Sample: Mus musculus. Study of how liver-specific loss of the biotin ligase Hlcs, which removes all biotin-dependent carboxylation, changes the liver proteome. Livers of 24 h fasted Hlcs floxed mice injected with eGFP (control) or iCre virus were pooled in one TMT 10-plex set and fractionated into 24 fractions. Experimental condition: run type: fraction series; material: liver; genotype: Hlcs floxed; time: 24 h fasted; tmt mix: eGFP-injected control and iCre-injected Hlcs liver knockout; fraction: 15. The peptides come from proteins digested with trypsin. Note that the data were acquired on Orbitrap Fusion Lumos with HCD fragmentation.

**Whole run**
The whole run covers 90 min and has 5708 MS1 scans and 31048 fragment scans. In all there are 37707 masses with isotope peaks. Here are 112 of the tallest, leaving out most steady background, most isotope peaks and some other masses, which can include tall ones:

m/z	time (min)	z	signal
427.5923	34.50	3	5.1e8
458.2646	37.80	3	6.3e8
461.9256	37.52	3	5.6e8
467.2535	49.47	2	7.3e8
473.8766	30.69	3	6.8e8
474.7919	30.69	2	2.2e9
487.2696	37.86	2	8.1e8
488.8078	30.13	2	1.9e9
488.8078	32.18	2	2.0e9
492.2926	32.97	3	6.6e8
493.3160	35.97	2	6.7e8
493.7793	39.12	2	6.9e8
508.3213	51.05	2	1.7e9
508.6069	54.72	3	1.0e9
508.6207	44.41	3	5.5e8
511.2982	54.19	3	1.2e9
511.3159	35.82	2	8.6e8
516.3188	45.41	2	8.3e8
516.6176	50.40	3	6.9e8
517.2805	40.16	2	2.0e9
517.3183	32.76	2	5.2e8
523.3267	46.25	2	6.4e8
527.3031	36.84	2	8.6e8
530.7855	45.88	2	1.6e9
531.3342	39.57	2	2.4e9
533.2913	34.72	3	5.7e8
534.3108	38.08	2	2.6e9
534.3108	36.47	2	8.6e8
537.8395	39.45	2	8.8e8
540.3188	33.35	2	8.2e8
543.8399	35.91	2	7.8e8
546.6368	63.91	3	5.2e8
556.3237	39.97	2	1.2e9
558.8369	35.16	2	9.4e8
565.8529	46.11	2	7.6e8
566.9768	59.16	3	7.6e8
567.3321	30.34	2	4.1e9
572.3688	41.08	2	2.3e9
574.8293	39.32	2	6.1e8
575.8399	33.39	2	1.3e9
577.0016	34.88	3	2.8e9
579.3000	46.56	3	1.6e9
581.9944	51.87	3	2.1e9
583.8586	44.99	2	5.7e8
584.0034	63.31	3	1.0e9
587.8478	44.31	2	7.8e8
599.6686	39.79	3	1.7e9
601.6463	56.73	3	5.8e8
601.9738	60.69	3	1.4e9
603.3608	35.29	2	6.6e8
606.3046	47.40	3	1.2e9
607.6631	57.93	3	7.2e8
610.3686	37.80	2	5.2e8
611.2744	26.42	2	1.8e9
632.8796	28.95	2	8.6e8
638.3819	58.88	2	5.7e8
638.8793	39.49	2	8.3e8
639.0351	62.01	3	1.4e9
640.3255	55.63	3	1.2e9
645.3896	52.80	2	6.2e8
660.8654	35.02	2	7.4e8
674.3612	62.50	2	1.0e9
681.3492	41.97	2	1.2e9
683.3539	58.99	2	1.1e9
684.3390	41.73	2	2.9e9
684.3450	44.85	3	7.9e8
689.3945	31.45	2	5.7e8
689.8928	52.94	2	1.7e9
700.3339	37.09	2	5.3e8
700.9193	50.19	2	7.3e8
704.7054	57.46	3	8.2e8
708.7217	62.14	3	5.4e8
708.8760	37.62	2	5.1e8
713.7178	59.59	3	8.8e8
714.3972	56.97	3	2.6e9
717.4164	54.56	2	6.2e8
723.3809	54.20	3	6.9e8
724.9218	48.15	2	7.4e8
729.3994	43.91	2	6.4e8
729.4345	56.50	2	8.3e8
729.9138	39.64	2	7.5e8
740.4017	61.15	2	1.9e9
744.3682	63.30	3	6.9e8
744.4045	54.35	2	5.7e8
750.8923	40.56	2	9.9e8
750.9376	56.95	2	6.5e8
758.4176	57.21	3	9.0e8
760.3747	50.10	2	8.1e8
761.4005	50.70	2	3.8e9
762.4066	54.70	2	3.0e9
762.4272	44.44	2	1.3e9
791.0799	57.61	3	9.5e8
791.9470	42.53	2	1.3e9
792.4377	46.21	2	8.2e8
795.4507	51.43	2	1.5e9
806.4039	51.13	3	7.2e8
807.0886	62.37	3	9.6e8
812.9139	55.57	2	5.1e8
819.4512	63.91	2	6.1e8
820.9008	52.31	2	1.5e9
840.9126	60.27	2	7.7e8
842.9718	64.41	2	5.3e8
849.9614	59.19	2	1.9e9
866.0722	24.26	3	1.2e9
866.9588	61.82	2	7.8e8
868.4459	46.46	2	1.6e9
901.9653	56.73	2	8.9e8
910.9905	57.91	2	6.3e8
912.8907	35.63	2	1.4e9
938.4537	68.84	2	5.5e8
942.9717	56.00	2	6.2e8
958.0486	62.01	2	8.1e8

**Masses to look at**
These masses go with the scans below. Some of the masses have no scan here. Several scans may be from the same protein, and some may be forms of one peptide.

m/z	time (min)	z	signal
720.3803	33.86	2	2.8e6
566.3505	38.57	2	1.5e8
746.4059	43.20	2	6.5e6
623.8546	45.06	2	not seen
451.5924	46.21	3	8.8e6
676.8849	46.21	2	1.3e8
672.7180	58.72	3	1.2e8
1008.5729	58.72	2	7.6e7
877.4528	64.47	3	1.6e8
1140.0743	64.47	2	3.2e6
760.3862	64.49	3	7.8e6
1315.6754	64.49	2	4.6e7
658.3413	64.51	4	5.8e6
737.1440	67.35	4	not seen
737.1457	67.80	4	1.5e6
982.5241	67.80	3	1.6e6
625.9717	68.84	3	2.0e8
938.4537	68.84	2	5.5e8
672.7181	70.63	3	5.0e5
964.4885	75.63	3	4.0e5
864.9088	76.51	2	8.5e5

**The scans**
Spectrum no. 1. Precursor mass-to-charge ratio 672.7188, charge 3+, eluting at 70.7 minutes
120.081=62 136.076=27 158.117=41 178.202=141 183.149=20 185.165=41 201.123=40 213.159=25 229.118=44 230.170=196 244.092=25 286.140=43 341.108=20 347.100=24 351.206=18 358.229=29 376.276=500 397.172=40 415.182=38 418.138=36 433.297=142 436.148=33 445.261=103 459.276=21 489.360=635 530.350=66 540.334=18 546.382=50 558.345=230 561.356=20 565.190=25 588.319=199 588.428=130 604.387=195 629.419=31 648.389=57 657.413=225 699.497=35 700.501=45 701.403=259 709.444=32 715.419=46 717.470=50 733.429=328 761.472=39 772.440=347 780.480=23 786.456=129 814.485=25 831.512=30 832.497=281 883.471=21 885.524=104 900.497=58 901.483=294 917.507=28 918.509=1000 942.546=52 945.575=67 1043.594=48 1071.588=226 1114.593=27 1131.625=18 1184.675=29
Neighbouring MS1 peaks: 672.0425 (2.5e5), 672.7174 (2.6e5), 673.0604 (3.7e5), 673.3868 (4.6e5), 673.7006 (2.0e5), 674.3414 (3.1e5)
Best match: [+229.1629]-ASAELALGENNEVLK[+229.1629] (99%)
Fragment matches:
  230.170 intact tag
  376.276 y1
  459.276 b3
  489.360 y2
  588.319 b4
  588.428 y3
  701.403 b5
  717.470 y4
  772.440 b6
  814.485 y5-NH3
  831.512 y5
  885.524 b7
  942.546 b8
  1043.594 a9
  1071.588 b9
  1114.593 y8-NH3
  1131.625 y8

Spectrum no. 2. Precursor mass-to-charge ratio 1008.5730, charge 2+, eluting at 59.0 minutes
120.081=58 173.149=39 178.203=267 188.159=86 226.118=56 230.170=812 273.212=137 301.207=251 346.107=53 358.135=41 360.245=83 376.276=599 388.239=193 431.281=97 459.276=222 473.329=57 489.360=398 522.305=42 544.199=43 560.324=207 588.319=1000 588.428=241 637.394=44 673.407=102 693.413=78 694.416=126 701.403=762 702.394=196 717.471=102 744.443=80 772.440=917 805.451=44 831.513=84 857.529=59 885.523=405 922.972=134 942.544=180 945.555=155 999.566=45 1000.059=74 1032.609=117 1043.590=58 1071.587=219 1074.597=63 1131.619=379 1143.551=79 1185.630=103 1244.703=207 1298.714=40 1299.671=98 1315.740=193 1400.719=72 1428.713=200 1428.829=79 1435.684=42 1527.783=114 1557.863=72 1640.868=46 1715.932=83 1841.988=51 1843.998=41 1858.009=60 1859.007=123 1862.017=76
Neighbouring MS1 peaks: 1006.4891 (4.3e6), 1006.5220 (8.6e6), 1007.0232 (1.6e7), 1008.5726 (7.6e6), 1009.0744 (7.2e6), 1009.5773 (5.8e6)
Same neutral mass as scan 1, at another charge, but 12 min earlier. Recurring here: that scan's b8, b9, y1, y2, y3, y4, y5 and y8.
Best match: [+229.1629]-ASAELALGENNEVLK[+229.1629] (99%)
Fragment matches:
  230.170 intact tag
  273.212 a1
  301.207 b1
  358.135 int(ENN)
  360.245 a2
  376.276 y1
  388.239 b2
  431.281 a3
  459.276 b3
  489.360 y2
  560.324 a4
  588.319 b4
  588.428 y3
  673.407 a5
  701.403 b5
  717.471 y4
  744.443 a6
  772.440 b6
  831.513 y5
  857.529 a7
  885.523 b7
  942.544 b8
  945.555 y6
  999.566 precursor-H2O++
  1000.059 precursor-NH3++
  1043.590 a9
  1071.587 b9
  1074.597 y7
  1131.619 y8
  1185.630 b10
  1244.703 y9
  1298.714 y10-NH3
  1299.671 b11
  1315.740 y10
  1400.719 a12
  1428.713 b12
  1428.829 y11
  1527.783 b13
  1557.863 y12
  1640.868 b14
  1715.932 y14

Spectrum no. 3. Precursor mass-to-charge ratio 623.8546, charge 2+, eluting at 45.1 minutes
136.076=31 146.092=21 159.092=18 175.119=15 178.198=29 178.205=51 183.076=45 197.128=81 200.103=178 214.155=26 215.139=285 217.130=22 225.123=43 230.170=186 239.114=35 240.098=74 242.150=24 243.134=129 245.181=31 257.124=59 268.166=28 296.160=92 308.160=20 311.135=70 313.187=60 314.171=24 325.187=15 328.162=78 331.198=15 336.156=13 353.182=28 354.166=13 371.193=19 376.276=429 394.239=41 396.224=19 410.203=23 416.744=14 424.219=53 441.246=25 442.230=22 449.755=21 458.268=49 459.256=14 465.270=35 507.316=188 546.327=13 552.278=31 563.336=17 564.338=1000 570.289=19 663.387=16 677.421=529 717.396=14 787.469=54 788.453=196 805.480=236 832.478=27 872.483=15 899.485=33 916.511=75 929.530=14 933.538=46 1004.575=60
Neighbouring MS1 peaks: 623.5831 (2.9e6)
Best match: EIAQQLGMK[+229.1629] (99%)
Fragment matches:
  200.103 int(AQ)
  214.155 int(QL-CO)
  215.139 a2
  225.123 b2-H2O
  230.170 intact tag
  242.150 int(QL)
  243.134 b2
  257.124 int(QQ)
  296.160 b3-H2O
  313.187 int(IAQ)
  314.171 b3
  328.162 int(AQQ)
  376.276 y1
  424.219 b4-H2O
  441.246 int(IAQQ)
  442.230 b4
  507.316 y2
  546.327 y3-H2O
  552.278 b5-H2O
  564.338 y3
  570.289 b5
  677.421 y4
  788.453 y5-NH3
  805.480 y5
  916.511 y6-NH3
  933.538 y6
  1004.575 y7

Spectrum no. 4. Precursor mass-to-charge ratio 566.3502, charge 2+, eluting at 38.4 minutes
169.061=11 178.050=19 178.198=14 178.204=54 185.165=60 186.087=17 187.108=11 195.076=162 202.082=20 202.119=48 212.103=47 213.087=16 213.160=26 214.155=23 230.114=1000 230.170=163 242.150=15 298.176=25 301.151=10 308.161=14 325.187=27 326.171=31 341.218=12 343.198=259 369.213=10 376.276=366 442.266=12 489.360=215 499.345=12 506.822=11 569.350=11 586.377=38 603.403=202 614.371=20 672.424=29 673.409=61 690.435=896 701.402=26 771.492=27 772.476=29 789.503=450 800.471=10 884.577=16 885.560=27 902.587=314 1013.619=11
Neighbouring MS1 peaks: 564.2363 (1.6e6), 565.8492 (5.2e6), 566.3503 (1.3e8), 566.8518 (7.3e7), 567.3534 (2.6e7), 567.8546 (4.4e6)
Best match: TQLVSNLK[+229.1629] (99%)
Fragment matches:
  185.165 int(LV-CO)
  187.108 int(VS)
  202.082 int(SN)
  202.119 a2
  212.103 b2-H2O
  213.087 b2-NH3
  213.160 int(LV)
  214.155 int(QL-CO)
  230.114 b2
  230.170 intact tag
  242.150 int(QL)
  301.151 int(VSN)
  325.187 b3-H2O
  326.171 b3-NH3
  341.218 int(QLV)
  343.198 b3
  376.276 y1
  442.266 b4
  489.360 y2
  506.822 y7-H2O++
  586.377 y3-NH3
  603.403 y3
  672.424 y4-H2O
  673.409 y4-NH3
  690.435 y4
  771.492 y5-H2O
  772.476 y5-NH3
  789.503 y5
  884.577 y6-H2O
  885.560 y6-NH3
  902.587 y6
  1013.619 y7-NH3

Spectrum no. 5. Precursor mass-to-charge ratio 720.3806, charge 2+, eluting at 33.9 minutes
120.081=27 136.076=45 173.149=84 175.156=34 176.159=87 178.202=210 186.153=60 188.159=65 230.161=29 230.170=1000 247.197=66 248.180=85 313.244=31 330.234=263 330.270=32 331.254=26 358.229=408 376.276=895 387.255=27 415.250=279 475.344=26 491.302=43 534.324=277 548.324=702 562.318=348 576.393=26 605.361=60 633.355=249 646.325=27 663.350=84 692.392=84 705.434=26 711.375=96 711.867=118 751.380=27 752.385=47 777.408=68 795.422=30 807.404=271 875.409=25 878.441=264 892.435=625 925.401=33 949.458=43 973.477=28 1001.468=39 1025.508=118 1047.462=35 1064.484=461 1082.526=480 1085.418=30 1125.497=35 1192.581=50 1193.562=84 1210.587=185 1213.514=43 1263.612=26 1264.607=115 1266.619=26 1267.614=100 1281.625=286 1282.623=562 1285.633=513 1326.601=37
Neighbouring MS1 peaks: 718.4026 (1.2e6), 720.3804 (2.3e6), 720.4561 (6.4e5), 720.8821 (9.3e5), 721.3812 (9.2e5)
Best match: [+229.1629]-QGFASGDGDK[+229.1629] (99%)
Fragment matches:
  120.081 imm F
  230.170 intact tag
  330.234 a1
  358.229 b1
  376.276 y1
  387.255 a2
  415.250 b2
  491.302 y2
  534.324 a3
  548.324 y3
  562.318 b3
  605.361 a4
  633.355 b4
  646.325 y4-NH3
  663.350 y4
  711.375 precursor-H2O++
  711.867 precursor-NH3++
  777.408 b6
  807.404 y6
  875.409 b7-NH3
  878.441 y7
  892.435 b7
  949.458 b8
  1025.508 y8
  1047.462 b9-NH3
  1064.484 b9
  1082.526 y9

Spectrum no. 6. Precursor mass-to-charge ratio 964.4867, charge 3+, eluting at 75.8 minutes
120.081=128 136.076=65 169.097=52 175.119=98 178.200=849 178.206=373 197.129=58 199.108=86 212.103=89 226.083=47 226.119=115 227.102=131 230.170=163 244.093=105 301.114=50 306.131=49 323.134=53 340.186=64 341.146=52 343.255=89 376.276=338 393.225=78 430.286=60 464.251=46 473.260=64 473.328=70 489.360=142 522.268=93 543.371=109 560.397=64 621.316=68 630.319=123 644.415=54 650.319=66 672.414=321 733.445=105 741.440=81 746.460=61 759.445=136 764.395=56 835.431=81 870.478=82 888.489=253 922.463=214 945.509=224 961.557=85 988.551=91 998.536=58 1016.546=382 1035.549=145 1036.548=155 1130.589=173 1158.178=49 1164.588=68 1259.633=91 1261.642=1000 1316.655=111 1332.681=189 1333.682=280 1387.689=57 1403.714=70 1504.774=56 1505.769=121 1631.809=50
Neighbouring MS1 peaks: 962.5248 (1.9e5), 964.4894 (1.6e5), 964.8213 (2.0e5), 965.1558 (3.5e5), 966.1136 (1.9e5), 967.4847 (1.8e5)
Best match: [+229.1629]-LSLESEGANEGATAAPELSALEEAFR (99%)
Fragment matches:
  120.081 imm F
  169.097 int(AP)
  175.119 y1
  199.108 int(PE-CO)
  226.083 int(NE-H2O)
  227.102 int(PE)
  230.170 intact tag
  244.093 int(NE)
  301.114 int(NEG)
  340.186 int(PEL)
  343.255 b1
  393.225 y3
  430.286 b2
  522.268 y4
  543.371 b3
  644.415 a4
  672.414 b4
  741.440 b5-H2O
  759.445 b5
  764.395 y6
  835.431 y7
  870.478 b6-H2O
  888.489 b6
  922.463 y8
  945.509 b7
  988.551 a8
  998.536 b8-H2O
  1016.546 b8
  1035.549 y9
  1036.548 y9 iso1
  1130.589 b9
  1164.588 y10
  1259.633 b10
  1261.642 y11
  1316.655 b11
  1332.681 y12
  1333.682 y12 iso1
  1387.689 b12
  1403.714 y13
  1504.774 y14

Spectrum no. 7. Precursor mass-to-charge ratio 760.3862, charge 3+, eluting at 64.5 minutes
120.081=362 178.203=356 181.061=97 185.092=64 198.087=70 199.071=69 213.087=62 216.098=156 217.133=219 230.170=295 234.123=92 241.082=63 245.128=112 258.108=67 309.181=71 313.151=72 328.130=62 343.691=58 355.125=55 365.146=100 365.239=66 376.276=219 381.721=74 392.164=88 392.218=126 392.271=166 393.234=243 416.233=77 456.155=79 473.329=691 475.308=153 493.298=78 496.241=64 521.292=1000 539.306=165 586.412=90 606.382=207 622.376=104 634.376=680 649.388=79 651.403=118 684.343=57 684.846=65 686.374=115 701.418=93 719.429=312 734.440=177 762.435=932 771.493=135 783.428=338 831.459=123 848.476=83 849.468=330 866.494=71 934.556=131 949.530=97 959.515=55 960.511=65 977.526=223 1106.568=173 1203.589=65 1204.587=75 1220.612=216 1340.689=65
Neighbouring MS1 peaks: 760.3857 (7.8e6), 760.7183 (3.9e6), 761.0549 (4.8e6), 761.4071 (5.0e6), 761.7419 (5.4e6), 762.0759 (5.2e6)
Best match: [+229.1629]-YQLQSQENFEPFM[+31.9898]K[+229.1629] (90%)
Fragment matches:
  120.081 imm F
  198.087 int(QS-H2O)
  216.098 int(QS)
  217.133 int(PF-CO)
  230.170 intact tag
  245.128 int(PF)
  258.108 int(QE)
  343.691 y3++
  365.239 a1
  376.276 y1
  392.218 y4++
  393.234 b1
  493.298 a2
  521.292 b2
  539.306 y2
  606.382 a3
  634.376 b3
  686.374 y3
  734.440 a4
  762.435 b4
  783.428 y4
  831.459 b5-H2O
  849.468 b5
  949.530 a6
  959.515 b6-H2O
  960.511 b6-H2O iso1
  977.526 b6
  1106.568 b7
  1203.589 b8-NH3
  1204.587 b8-NH3 iso1
  1220.612 b8

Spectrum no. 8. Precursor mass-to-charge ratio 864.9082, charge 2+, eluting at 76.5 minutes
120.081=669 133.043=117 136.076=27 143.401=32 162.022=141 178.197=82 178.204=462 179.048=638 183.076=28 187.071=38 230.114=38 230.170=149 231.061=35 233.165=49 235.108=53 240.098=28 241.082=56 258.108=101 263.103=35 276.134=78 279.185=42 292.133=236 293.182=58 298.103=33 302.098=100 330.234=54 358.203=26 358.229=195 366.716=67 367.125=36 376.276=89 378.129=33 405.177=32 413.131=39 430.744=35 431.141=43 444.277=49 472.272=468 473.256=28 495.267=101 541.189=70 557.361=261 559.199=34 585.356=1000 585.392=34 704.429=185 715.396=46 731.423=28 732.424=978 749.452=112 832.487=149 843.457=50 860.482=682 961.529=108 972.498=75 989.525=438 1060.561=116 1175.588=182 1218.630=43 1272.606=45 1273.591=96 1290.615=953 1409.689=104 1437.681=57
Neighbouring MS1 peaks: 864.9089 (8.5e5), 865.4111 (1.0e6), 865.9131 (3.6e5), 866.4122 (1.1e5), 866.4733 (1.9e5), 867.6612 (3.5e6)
Best match: [+229.1629]-QNLFQEADDFLC[+57.0215] (99%)
Fragment matches:
  120.081 imm F
  133.043 imm C(cam)
  179.048 y1
  187.071 int(AD)
  230.114 int(QE-CO)
  230.170 intact tag
  231.061 int(DD)
  235.108 int(DF-CO)
  240.098 int(QE-H2O)
  258.108 int(QE)
  263.103 int(DF)
  276.134 int(FQ)
  292.133 y2
  302.098 int(ADD)
  330.234 a1
  358.229 b1
  378.129 int(DDF)
  405.177 int(FQE)
  431.141 int(EADD)
  444.277 a2
  472.272 b2
  557.361 a3
  585.356 b3
  704.429 a4
  715.396 b4-NH3
  732.424 b4
  832.487 a5
  843.457 b5-NH3
  860.482 b5
  961.529 a6
  972.498 b6-NH3
  989.525 b6
  1060.561 b7
  1175.588 b8
  1272.606 b9-H2O
  1273.591 b9-NH3
  1290.615 b9
  1409.689 a10
  1437.681 b10

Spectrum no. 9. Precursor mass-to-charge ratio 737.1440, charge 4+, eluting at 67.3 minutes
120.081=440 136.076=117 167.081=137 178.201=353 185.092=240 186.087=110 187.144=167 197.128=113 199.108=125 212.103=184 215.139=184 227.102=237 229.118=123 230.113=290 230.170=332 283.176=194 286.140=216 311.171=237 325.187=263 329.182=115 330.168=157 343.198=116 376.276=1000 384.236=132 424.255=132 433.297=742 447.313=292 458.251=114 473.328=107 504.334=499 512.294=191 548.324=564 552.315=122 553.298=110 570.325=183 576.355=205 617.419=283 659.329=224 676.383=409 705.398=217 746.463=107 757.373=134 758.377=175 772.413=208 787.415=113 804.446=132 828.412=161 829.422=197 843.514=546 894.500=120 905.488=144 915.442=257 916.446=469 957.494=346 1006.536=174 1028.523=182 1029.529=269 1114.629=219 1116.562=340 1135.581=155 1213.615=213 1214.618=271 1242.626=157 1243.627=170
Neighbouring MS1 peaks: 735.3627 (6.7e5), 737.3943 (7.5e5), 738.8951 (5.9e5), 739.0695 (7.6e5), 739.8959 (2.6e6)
Best match: RVQQM[+15.9949]IGQIDGLITQLETTQQDGK[+229.1629] (99%)
Fragment matches:
  120.081 b2-NH3++
  230.170 intact tag
  286.140 int(IDG)
  325.187 int(ITQ-H2O)
  330.168 b5++
  343.198 int(ITQ)
  376.276 y1
  384.236 b3
  433.297 y2
  512.294 b4
  548.324 y3
  659.329 b5
  676.383 y4
  772.413 b6
  787.415 y5-NH3
  804.446 y5
  905.488 y6
  957.494 b8
  1006.536 y7
  1135.581 y8
  1242.626 b11
  1243.627 b11 iso1

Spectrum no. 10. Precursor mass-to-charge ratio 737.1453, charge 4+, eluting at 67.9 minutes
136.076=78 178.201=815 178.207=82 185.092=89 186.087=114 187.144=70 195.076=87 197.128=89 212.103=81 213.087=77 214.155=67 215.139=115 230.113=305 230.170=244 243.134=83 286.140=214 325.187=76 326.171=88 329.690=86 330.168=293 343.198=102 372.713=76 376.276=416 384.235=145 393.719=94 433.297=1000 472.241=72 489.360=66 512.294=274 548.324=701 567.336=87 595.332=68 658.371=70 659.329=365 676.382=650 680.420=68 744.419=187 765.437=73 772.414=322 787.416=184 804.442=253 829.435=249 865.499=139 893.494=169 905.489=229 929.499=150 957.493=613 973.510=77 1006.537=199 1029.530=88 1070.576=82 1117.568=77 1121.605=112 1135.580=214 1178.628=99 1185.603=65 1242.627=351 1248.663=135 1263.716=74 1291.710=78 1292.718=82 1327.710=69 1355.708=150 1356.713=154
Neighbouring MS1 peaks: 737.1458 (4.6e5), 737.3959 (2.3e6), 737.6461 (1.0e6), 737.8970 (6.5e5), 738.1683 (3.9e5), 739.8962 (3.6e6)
Same precursor as scan 9. Recurring here: scan 9's y1, y2, y3, y4, y5, y6, y7 and y8.
Best match: RVQQM[+15.9949]IGQIDGLITQLETTQQDGK[+229.1629] (99%)
Fragment matches:
  186.087 int(GQ)
  187.144 int(IT-CO)
  197.128 int(IT-H2O)
  212.103 int(TQ-H2O)
  215.139 int(IT)
  230.113 int(TQ)
  230.170 intact tag
  243.134 int(LE)
  286.140 int(IDG)
  325.187 int(ITQ-H2O)
  329.690 y4-H2O++
  330.168 b5++
  343.198 int(ITQ)
  376.276 y1
  384.235 b3
  393.719 y5-H2O++
  433.297 y2
  472.241 int(TQLE)
  512.294 b4
  548.324 y3
  595.332 b5-CH4SO
  658.371 y4-H2O
  659.329 b5
  676.382 y4
  744.419 a6
  765.437 b7-CH4SO
  772.414 b6
  787.416 y5-NH3
  804.442 y5
  829.435 b7
  893.494 b8-CH4SO
  905.489 y6
  929.499 y15-H2O++
  957.493 b8
  1006.537 y7
  1070.576 b9
  1117.568 y8-H2O
  1121.605 b10-CH4SO
  1135.580 y8
  1178.628 b11-CH4SO
  1185.603 b10
  1242.627 b11
  1248.663 y9
  1291.710 b12-CH4SO
  1292.718 b12-CH4SO iso1
  1327.710 a12
  1355.708 b12
  1356.713 b12 iso1

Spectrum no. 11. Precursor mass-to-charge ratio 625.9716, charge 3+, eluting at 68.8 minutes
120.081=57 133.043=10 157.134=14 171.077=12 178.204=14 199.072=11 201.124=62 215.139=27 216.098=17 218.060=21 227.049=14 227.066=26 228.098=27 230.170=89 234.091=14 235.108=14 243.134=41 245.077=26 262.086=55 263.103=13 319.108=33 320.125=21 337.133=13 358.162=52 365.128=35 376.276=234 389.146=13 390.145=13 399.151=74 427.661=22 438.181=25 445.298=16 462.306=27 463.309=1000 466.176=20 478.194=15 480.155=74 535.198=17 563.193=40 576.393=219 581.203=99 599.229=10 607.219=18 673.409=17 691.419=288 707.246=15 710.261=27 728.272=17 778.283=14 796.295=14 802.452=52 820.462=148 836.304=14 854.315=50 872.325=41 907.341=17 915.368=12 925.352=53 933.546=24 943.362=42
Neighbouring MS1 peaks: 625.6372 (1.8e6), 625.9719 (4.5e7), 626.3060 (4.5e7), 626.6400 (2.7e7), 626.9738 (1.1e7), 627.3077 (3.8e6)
Best match: TC[+57.0215]GFDFSGALEDISK[+229.1629] (99%)
Fragment matches:
  120.081 imm F
  133.043 imm C(cam)
  201.124 int(IS)
  215.139 int(LE-CO)
  216.098 int(SGA)
  218.060 int(C[+57.0215]G)
  227.066 int(ED-H2O)
  230.170 intact tag
  234.091 a2
  235.108 int(FS)
  243.134 int(LE)
  245.077 int(ED)
  262.086 b2
  263.103 int(FD)
  319.108 b3
  320.125 int(GFD)
  358.162 int(LED)
  365.128 int(C[+57.0215]GF)
  376.276 y1
  438.181 a4
  445.298 y2-H2O
  463.309 y2
  466.176 b4
  480.155 int(C[+57.0215]GFD)
  563.193 b5-H2O
  576.393 y3
  581.203 b5
  673.409 y4-H2O
  691.419 y4
  710.261 b6-H2O
  728.272 b6
  802.452 y5-H2O
  820.462 y5
  854.315 b8-H2O
  872.325 b8
  915.368 a9
  925.352 b9-H2O
  933.546 y6
  943.362 b9

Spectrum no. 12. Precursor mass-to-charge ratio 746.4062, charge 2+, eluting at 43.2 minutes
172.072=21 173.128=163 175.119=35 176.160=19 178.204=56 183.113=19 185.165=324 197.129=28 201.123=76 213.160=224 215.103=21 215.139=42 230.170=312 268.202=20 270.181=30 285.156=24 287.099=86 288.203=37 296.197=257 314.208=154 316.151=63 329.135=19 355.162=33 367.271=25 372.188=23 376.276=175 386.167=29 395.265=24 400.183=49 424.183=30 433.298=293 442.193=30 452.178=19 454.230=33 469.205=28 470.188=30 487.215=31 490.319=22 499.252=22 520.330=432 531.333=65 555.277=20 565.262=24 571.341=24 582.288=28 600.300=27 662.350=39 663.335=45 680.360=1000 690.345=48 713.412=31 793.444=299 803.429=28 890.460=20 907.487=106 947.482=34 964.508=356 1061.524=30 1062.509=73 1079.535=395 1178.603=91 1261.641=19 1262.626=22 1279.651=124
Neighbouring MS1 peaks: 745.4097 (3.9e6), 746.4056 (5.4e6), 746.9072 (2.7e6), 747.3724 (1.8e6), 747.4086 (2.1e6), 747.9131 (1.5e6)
Best match: VITVDGNIC[+57.0215]SGK[+229.1629] (99%)
Fragment matches:
  172.072 int(GN)
  173.128 int(TV-CO)
  183.113 int(TV-H2O)
  185.165 a2
  197.129 int(IT-H2O)
  201.123 int(TV)
  213.160 b2
  215.103 int(VD)
  215.139 int(IT)
  230.170 intact tag
  285.156 int(GNI)
  287.099 int(DGN)
  296.197 b3-H2O
  314.208 b3
  316.151 int(TVD)
  376.276 y1
  386.167 int(VDGN)
  395.265 b4-H2O
  400.183 int(DGNI)
  433.298 y2
  520.330 y3
  662.350 y4-H2O
  663.335 y4-NH3
  680.360 y4
  793.444 y5
  890.460 y6-NH3
  907.487 y6
  947.482 y7-NH3
  964.508 y7
  1061.524 y8-H2O
  1062.509 y8-NH3
  1079.535 y8
  1178.603 y9
  1261.641 y10-H2O
  1262.626 y10-NH3
  1279.651 y10

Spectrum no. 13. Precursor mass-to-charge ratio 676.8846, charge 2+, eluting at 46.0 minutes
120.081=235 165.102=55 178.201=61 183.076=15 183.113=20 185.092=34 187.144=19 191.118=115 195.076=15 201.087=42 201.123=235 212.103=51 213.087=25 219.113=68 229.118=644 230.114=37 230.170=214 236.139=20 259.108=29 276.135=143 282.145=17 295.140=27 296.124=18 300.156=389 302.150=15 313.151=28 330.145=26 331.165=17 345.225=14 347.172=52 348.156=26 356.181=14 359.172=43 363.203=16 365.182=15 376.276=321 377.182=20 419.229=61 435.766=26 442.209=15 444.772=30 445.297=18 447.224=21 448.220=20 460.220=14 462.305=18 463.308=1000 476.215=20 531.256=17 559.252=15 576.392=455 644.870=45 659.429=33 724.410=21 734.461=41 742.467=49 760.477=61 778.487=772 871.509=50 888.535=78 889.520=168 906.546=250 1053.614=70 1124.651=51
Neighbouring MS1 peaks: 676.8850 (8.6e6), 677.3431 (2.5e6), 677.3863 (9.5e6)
Best match: VEAFQTTISK[+229.1629] (99%)
Fragment matches:
  120.081 imm F
  183.076 int(EA-H2O)
  191.118 int(AF-CO)
  201.087 int(EA)
  201.123 a2
  212.103 int(QT-H2O)
  219.113 int(AF)
  229.118 b2
  230.114 int(QT)
  230.170 intact tag
  276.135 int(FQ)
  282.145 b3-H2O
  300.156 b3
  330.145 int(EAF-H2O)
  347.172 int(AFQ)
  348.156 int(EAF)
  359.172 int(FQT-H2O)
  376.276 y1
  377.182 int(FQT)
  419.229 a4
  444.772 y6-H2O++
  445.297 y2-H2O
  447.224 b4
  448.220 int(AFQT)
  463.308 y2
  476.215 int(EAFQ)
  576.392 y3
  659.429 y4-H2O
  760.477 y5-H2O
  778.487 y5
  888.535 y6-H2O
  889.520 y6-NH3
  906.546 y6
  1053.614 y7
  1124.651 y8

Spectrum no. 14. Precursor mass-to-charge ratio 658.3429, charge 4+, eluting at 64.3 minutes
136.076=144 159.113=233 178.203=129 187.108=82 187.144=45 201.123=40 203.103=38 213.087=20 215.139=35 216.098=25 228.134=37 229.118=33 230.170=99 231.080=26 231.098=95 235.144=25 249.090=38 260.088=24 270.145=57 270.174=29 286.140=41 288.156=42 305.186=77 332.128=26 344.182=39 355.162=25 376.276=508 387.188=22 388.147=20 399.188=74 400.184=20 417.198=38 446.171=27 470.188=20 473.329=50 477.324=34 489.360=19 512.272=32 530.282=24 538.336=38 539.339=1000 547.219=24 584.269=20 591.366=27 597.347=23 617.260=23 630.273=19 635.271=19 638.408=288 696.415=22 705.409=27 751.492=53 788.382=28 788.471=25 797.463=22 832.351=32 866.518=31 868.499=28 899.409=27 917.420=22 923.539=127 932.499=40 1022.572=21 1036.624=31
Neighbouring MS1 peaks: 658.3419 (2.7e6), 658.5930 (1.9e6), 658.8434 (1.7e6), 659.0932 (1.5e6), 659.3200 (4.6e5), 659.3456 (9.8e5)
Best match: SVTELNGDTITNTM[+15.9949]TLGDIVYK[+229.1629] (99%)
Fragment matches:
  136.076 imm Y
  159.113 a2
  187.108 b2
  187.144 int(TI-CO)
  201.123 int(VT)
  203.103 int(TE-CO)
  213.087 int(TE-H2O)
  215.139 int(TI)
  216.098 int(TN)
  228.134 int(LN)
  229.118 int(DI)
  230.170 intact tag
  231.080 int(TM[+15.9949]-H2O)
  231.098 int(TE)
  249.090 int(TM[+15.9949])
  270.145 b3-H2O
  270.174 y2++
  286.140 int(LGD)
  288.156 b3
  344.182 int(TEL)
  376.276 y1
  387.188 int(GDTI)
  388.147 int(NGDT)
  399.188 b4-H2O
  400.184 int(LNGD)
  417.198 b4
  512.272 b5-H2O
  530.282 b5
  539.339 y2
  638.408 y3
  751.492 y4
  866.518 y5
  899.409 b9-H2O
  917.420 b9
  923.539 y6
  1036.624 y7

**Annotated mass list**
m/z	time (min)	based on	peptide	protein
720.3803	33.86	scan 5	[+229.1629]-QGFASGDGDK[+229.1629]	Got2
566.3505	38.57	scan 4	TQLVSNLK[+229.1629]	Got2
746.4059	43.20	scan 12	VITVDGNIC[+57.0215]SGK[+229.1629]	Ndufa10
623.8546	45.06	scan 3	EIAQQLGMK[+229.1629]	Ndufa10
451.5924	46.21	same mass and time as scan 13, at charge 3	VEAFQTTISK[+229.1629]	Psme2
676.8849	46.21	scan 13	VEAFQTTISK[+229.1629]	Psme2
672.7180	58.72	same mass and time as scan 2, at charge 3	[+229.1629]-ASAELALGENNEVLK[+229.1629]	Got2
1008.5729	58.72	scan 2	[+229.1629]-ASAELALGENNEVLK[+229.1629]	Got2
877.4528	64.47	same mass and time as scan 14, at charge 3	SVTELNGDTITNTM[+15.9949]TLGDIVYK[+229.1629]	Fabp1
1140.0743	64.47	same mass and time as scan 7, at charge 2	[+229.1629]-YQLQSQENFEPFM[+31.9898]K[+229.1629]	Fabp1
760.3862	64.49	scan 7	[+229.1629]-YQLQSQENFEPFM[+31.9898]K[+229.1629]	Fabp1
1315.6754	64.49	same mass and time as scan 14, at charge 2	SVTELNGDTITNTM[+15.9949]TLGDIVYK[+229.1629]	Fabp1
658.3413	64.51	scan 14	SVTELNGDTITNTM[+15.9949]TLGDIVYK[+229.1629]	Fabp1
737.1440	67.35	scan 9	RVQQM[+15.9949]IGQIDGLITQLETTQQDGK[+229.1629]	Letm1
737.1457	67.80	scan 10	RVQQM[+15.9949]IGQIDGLITQLETTQQDGK[+229.1629]	Letm1
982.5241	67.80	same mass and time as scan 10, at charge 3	RVQQM[+15.9949]IGQIDGLITQLETTQQDGK[+229.1629]	Letm1
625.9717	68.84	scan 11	TC[+57.0215]GFDFSGALEDISK[+229.1629]	Got2
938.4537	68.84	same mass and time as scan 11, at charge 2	TC[+57.0215]GFDFSGALEDISK[+229.1629]	Got2
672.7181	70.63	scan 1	[+229.1629]-ASAELALGENNEVLK[+229.1629]	Got2
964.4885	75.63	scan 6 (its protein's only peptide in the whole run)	[+229.1629]-LSLESEGANEGATAAPELSALEEAFR	Tppp (rests on one peptide)
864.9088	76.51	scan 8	[+229.1629]-QNLFQEADDFLC[+57.0215]	Psme2

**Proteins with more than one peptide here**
- Scans 1, 2, 4, 5 and 11: 4 peptides of Aspartate aminotransferase, mitochondrial (Got2, P05202). These scans cover residues 108-122, 186-200, 247-256 and 356-363 of its 430 residues.
- Scans 3 and 12: 2 peptides of NADH dehydrogenase [ubiquinone] 1 alpha subcomplex subunit 10, mitochondrial (Ndufa10, Q99LC3). These scans cover residues 59-70 and 76-84 of its 355 residues.
- Scans 7 and 14: 2 peptides of Fatty acid-binding protein, liver (Fabp1, P12710). These scans cover residues 7-20 and 100-121 of its 127 residues.
- Scans 8 and 13: 2 peptides of Proteasome activator complex subunit 2 (Psme2, P97372). These scans cover residues 22-33 and 157-166 of its 239 residues.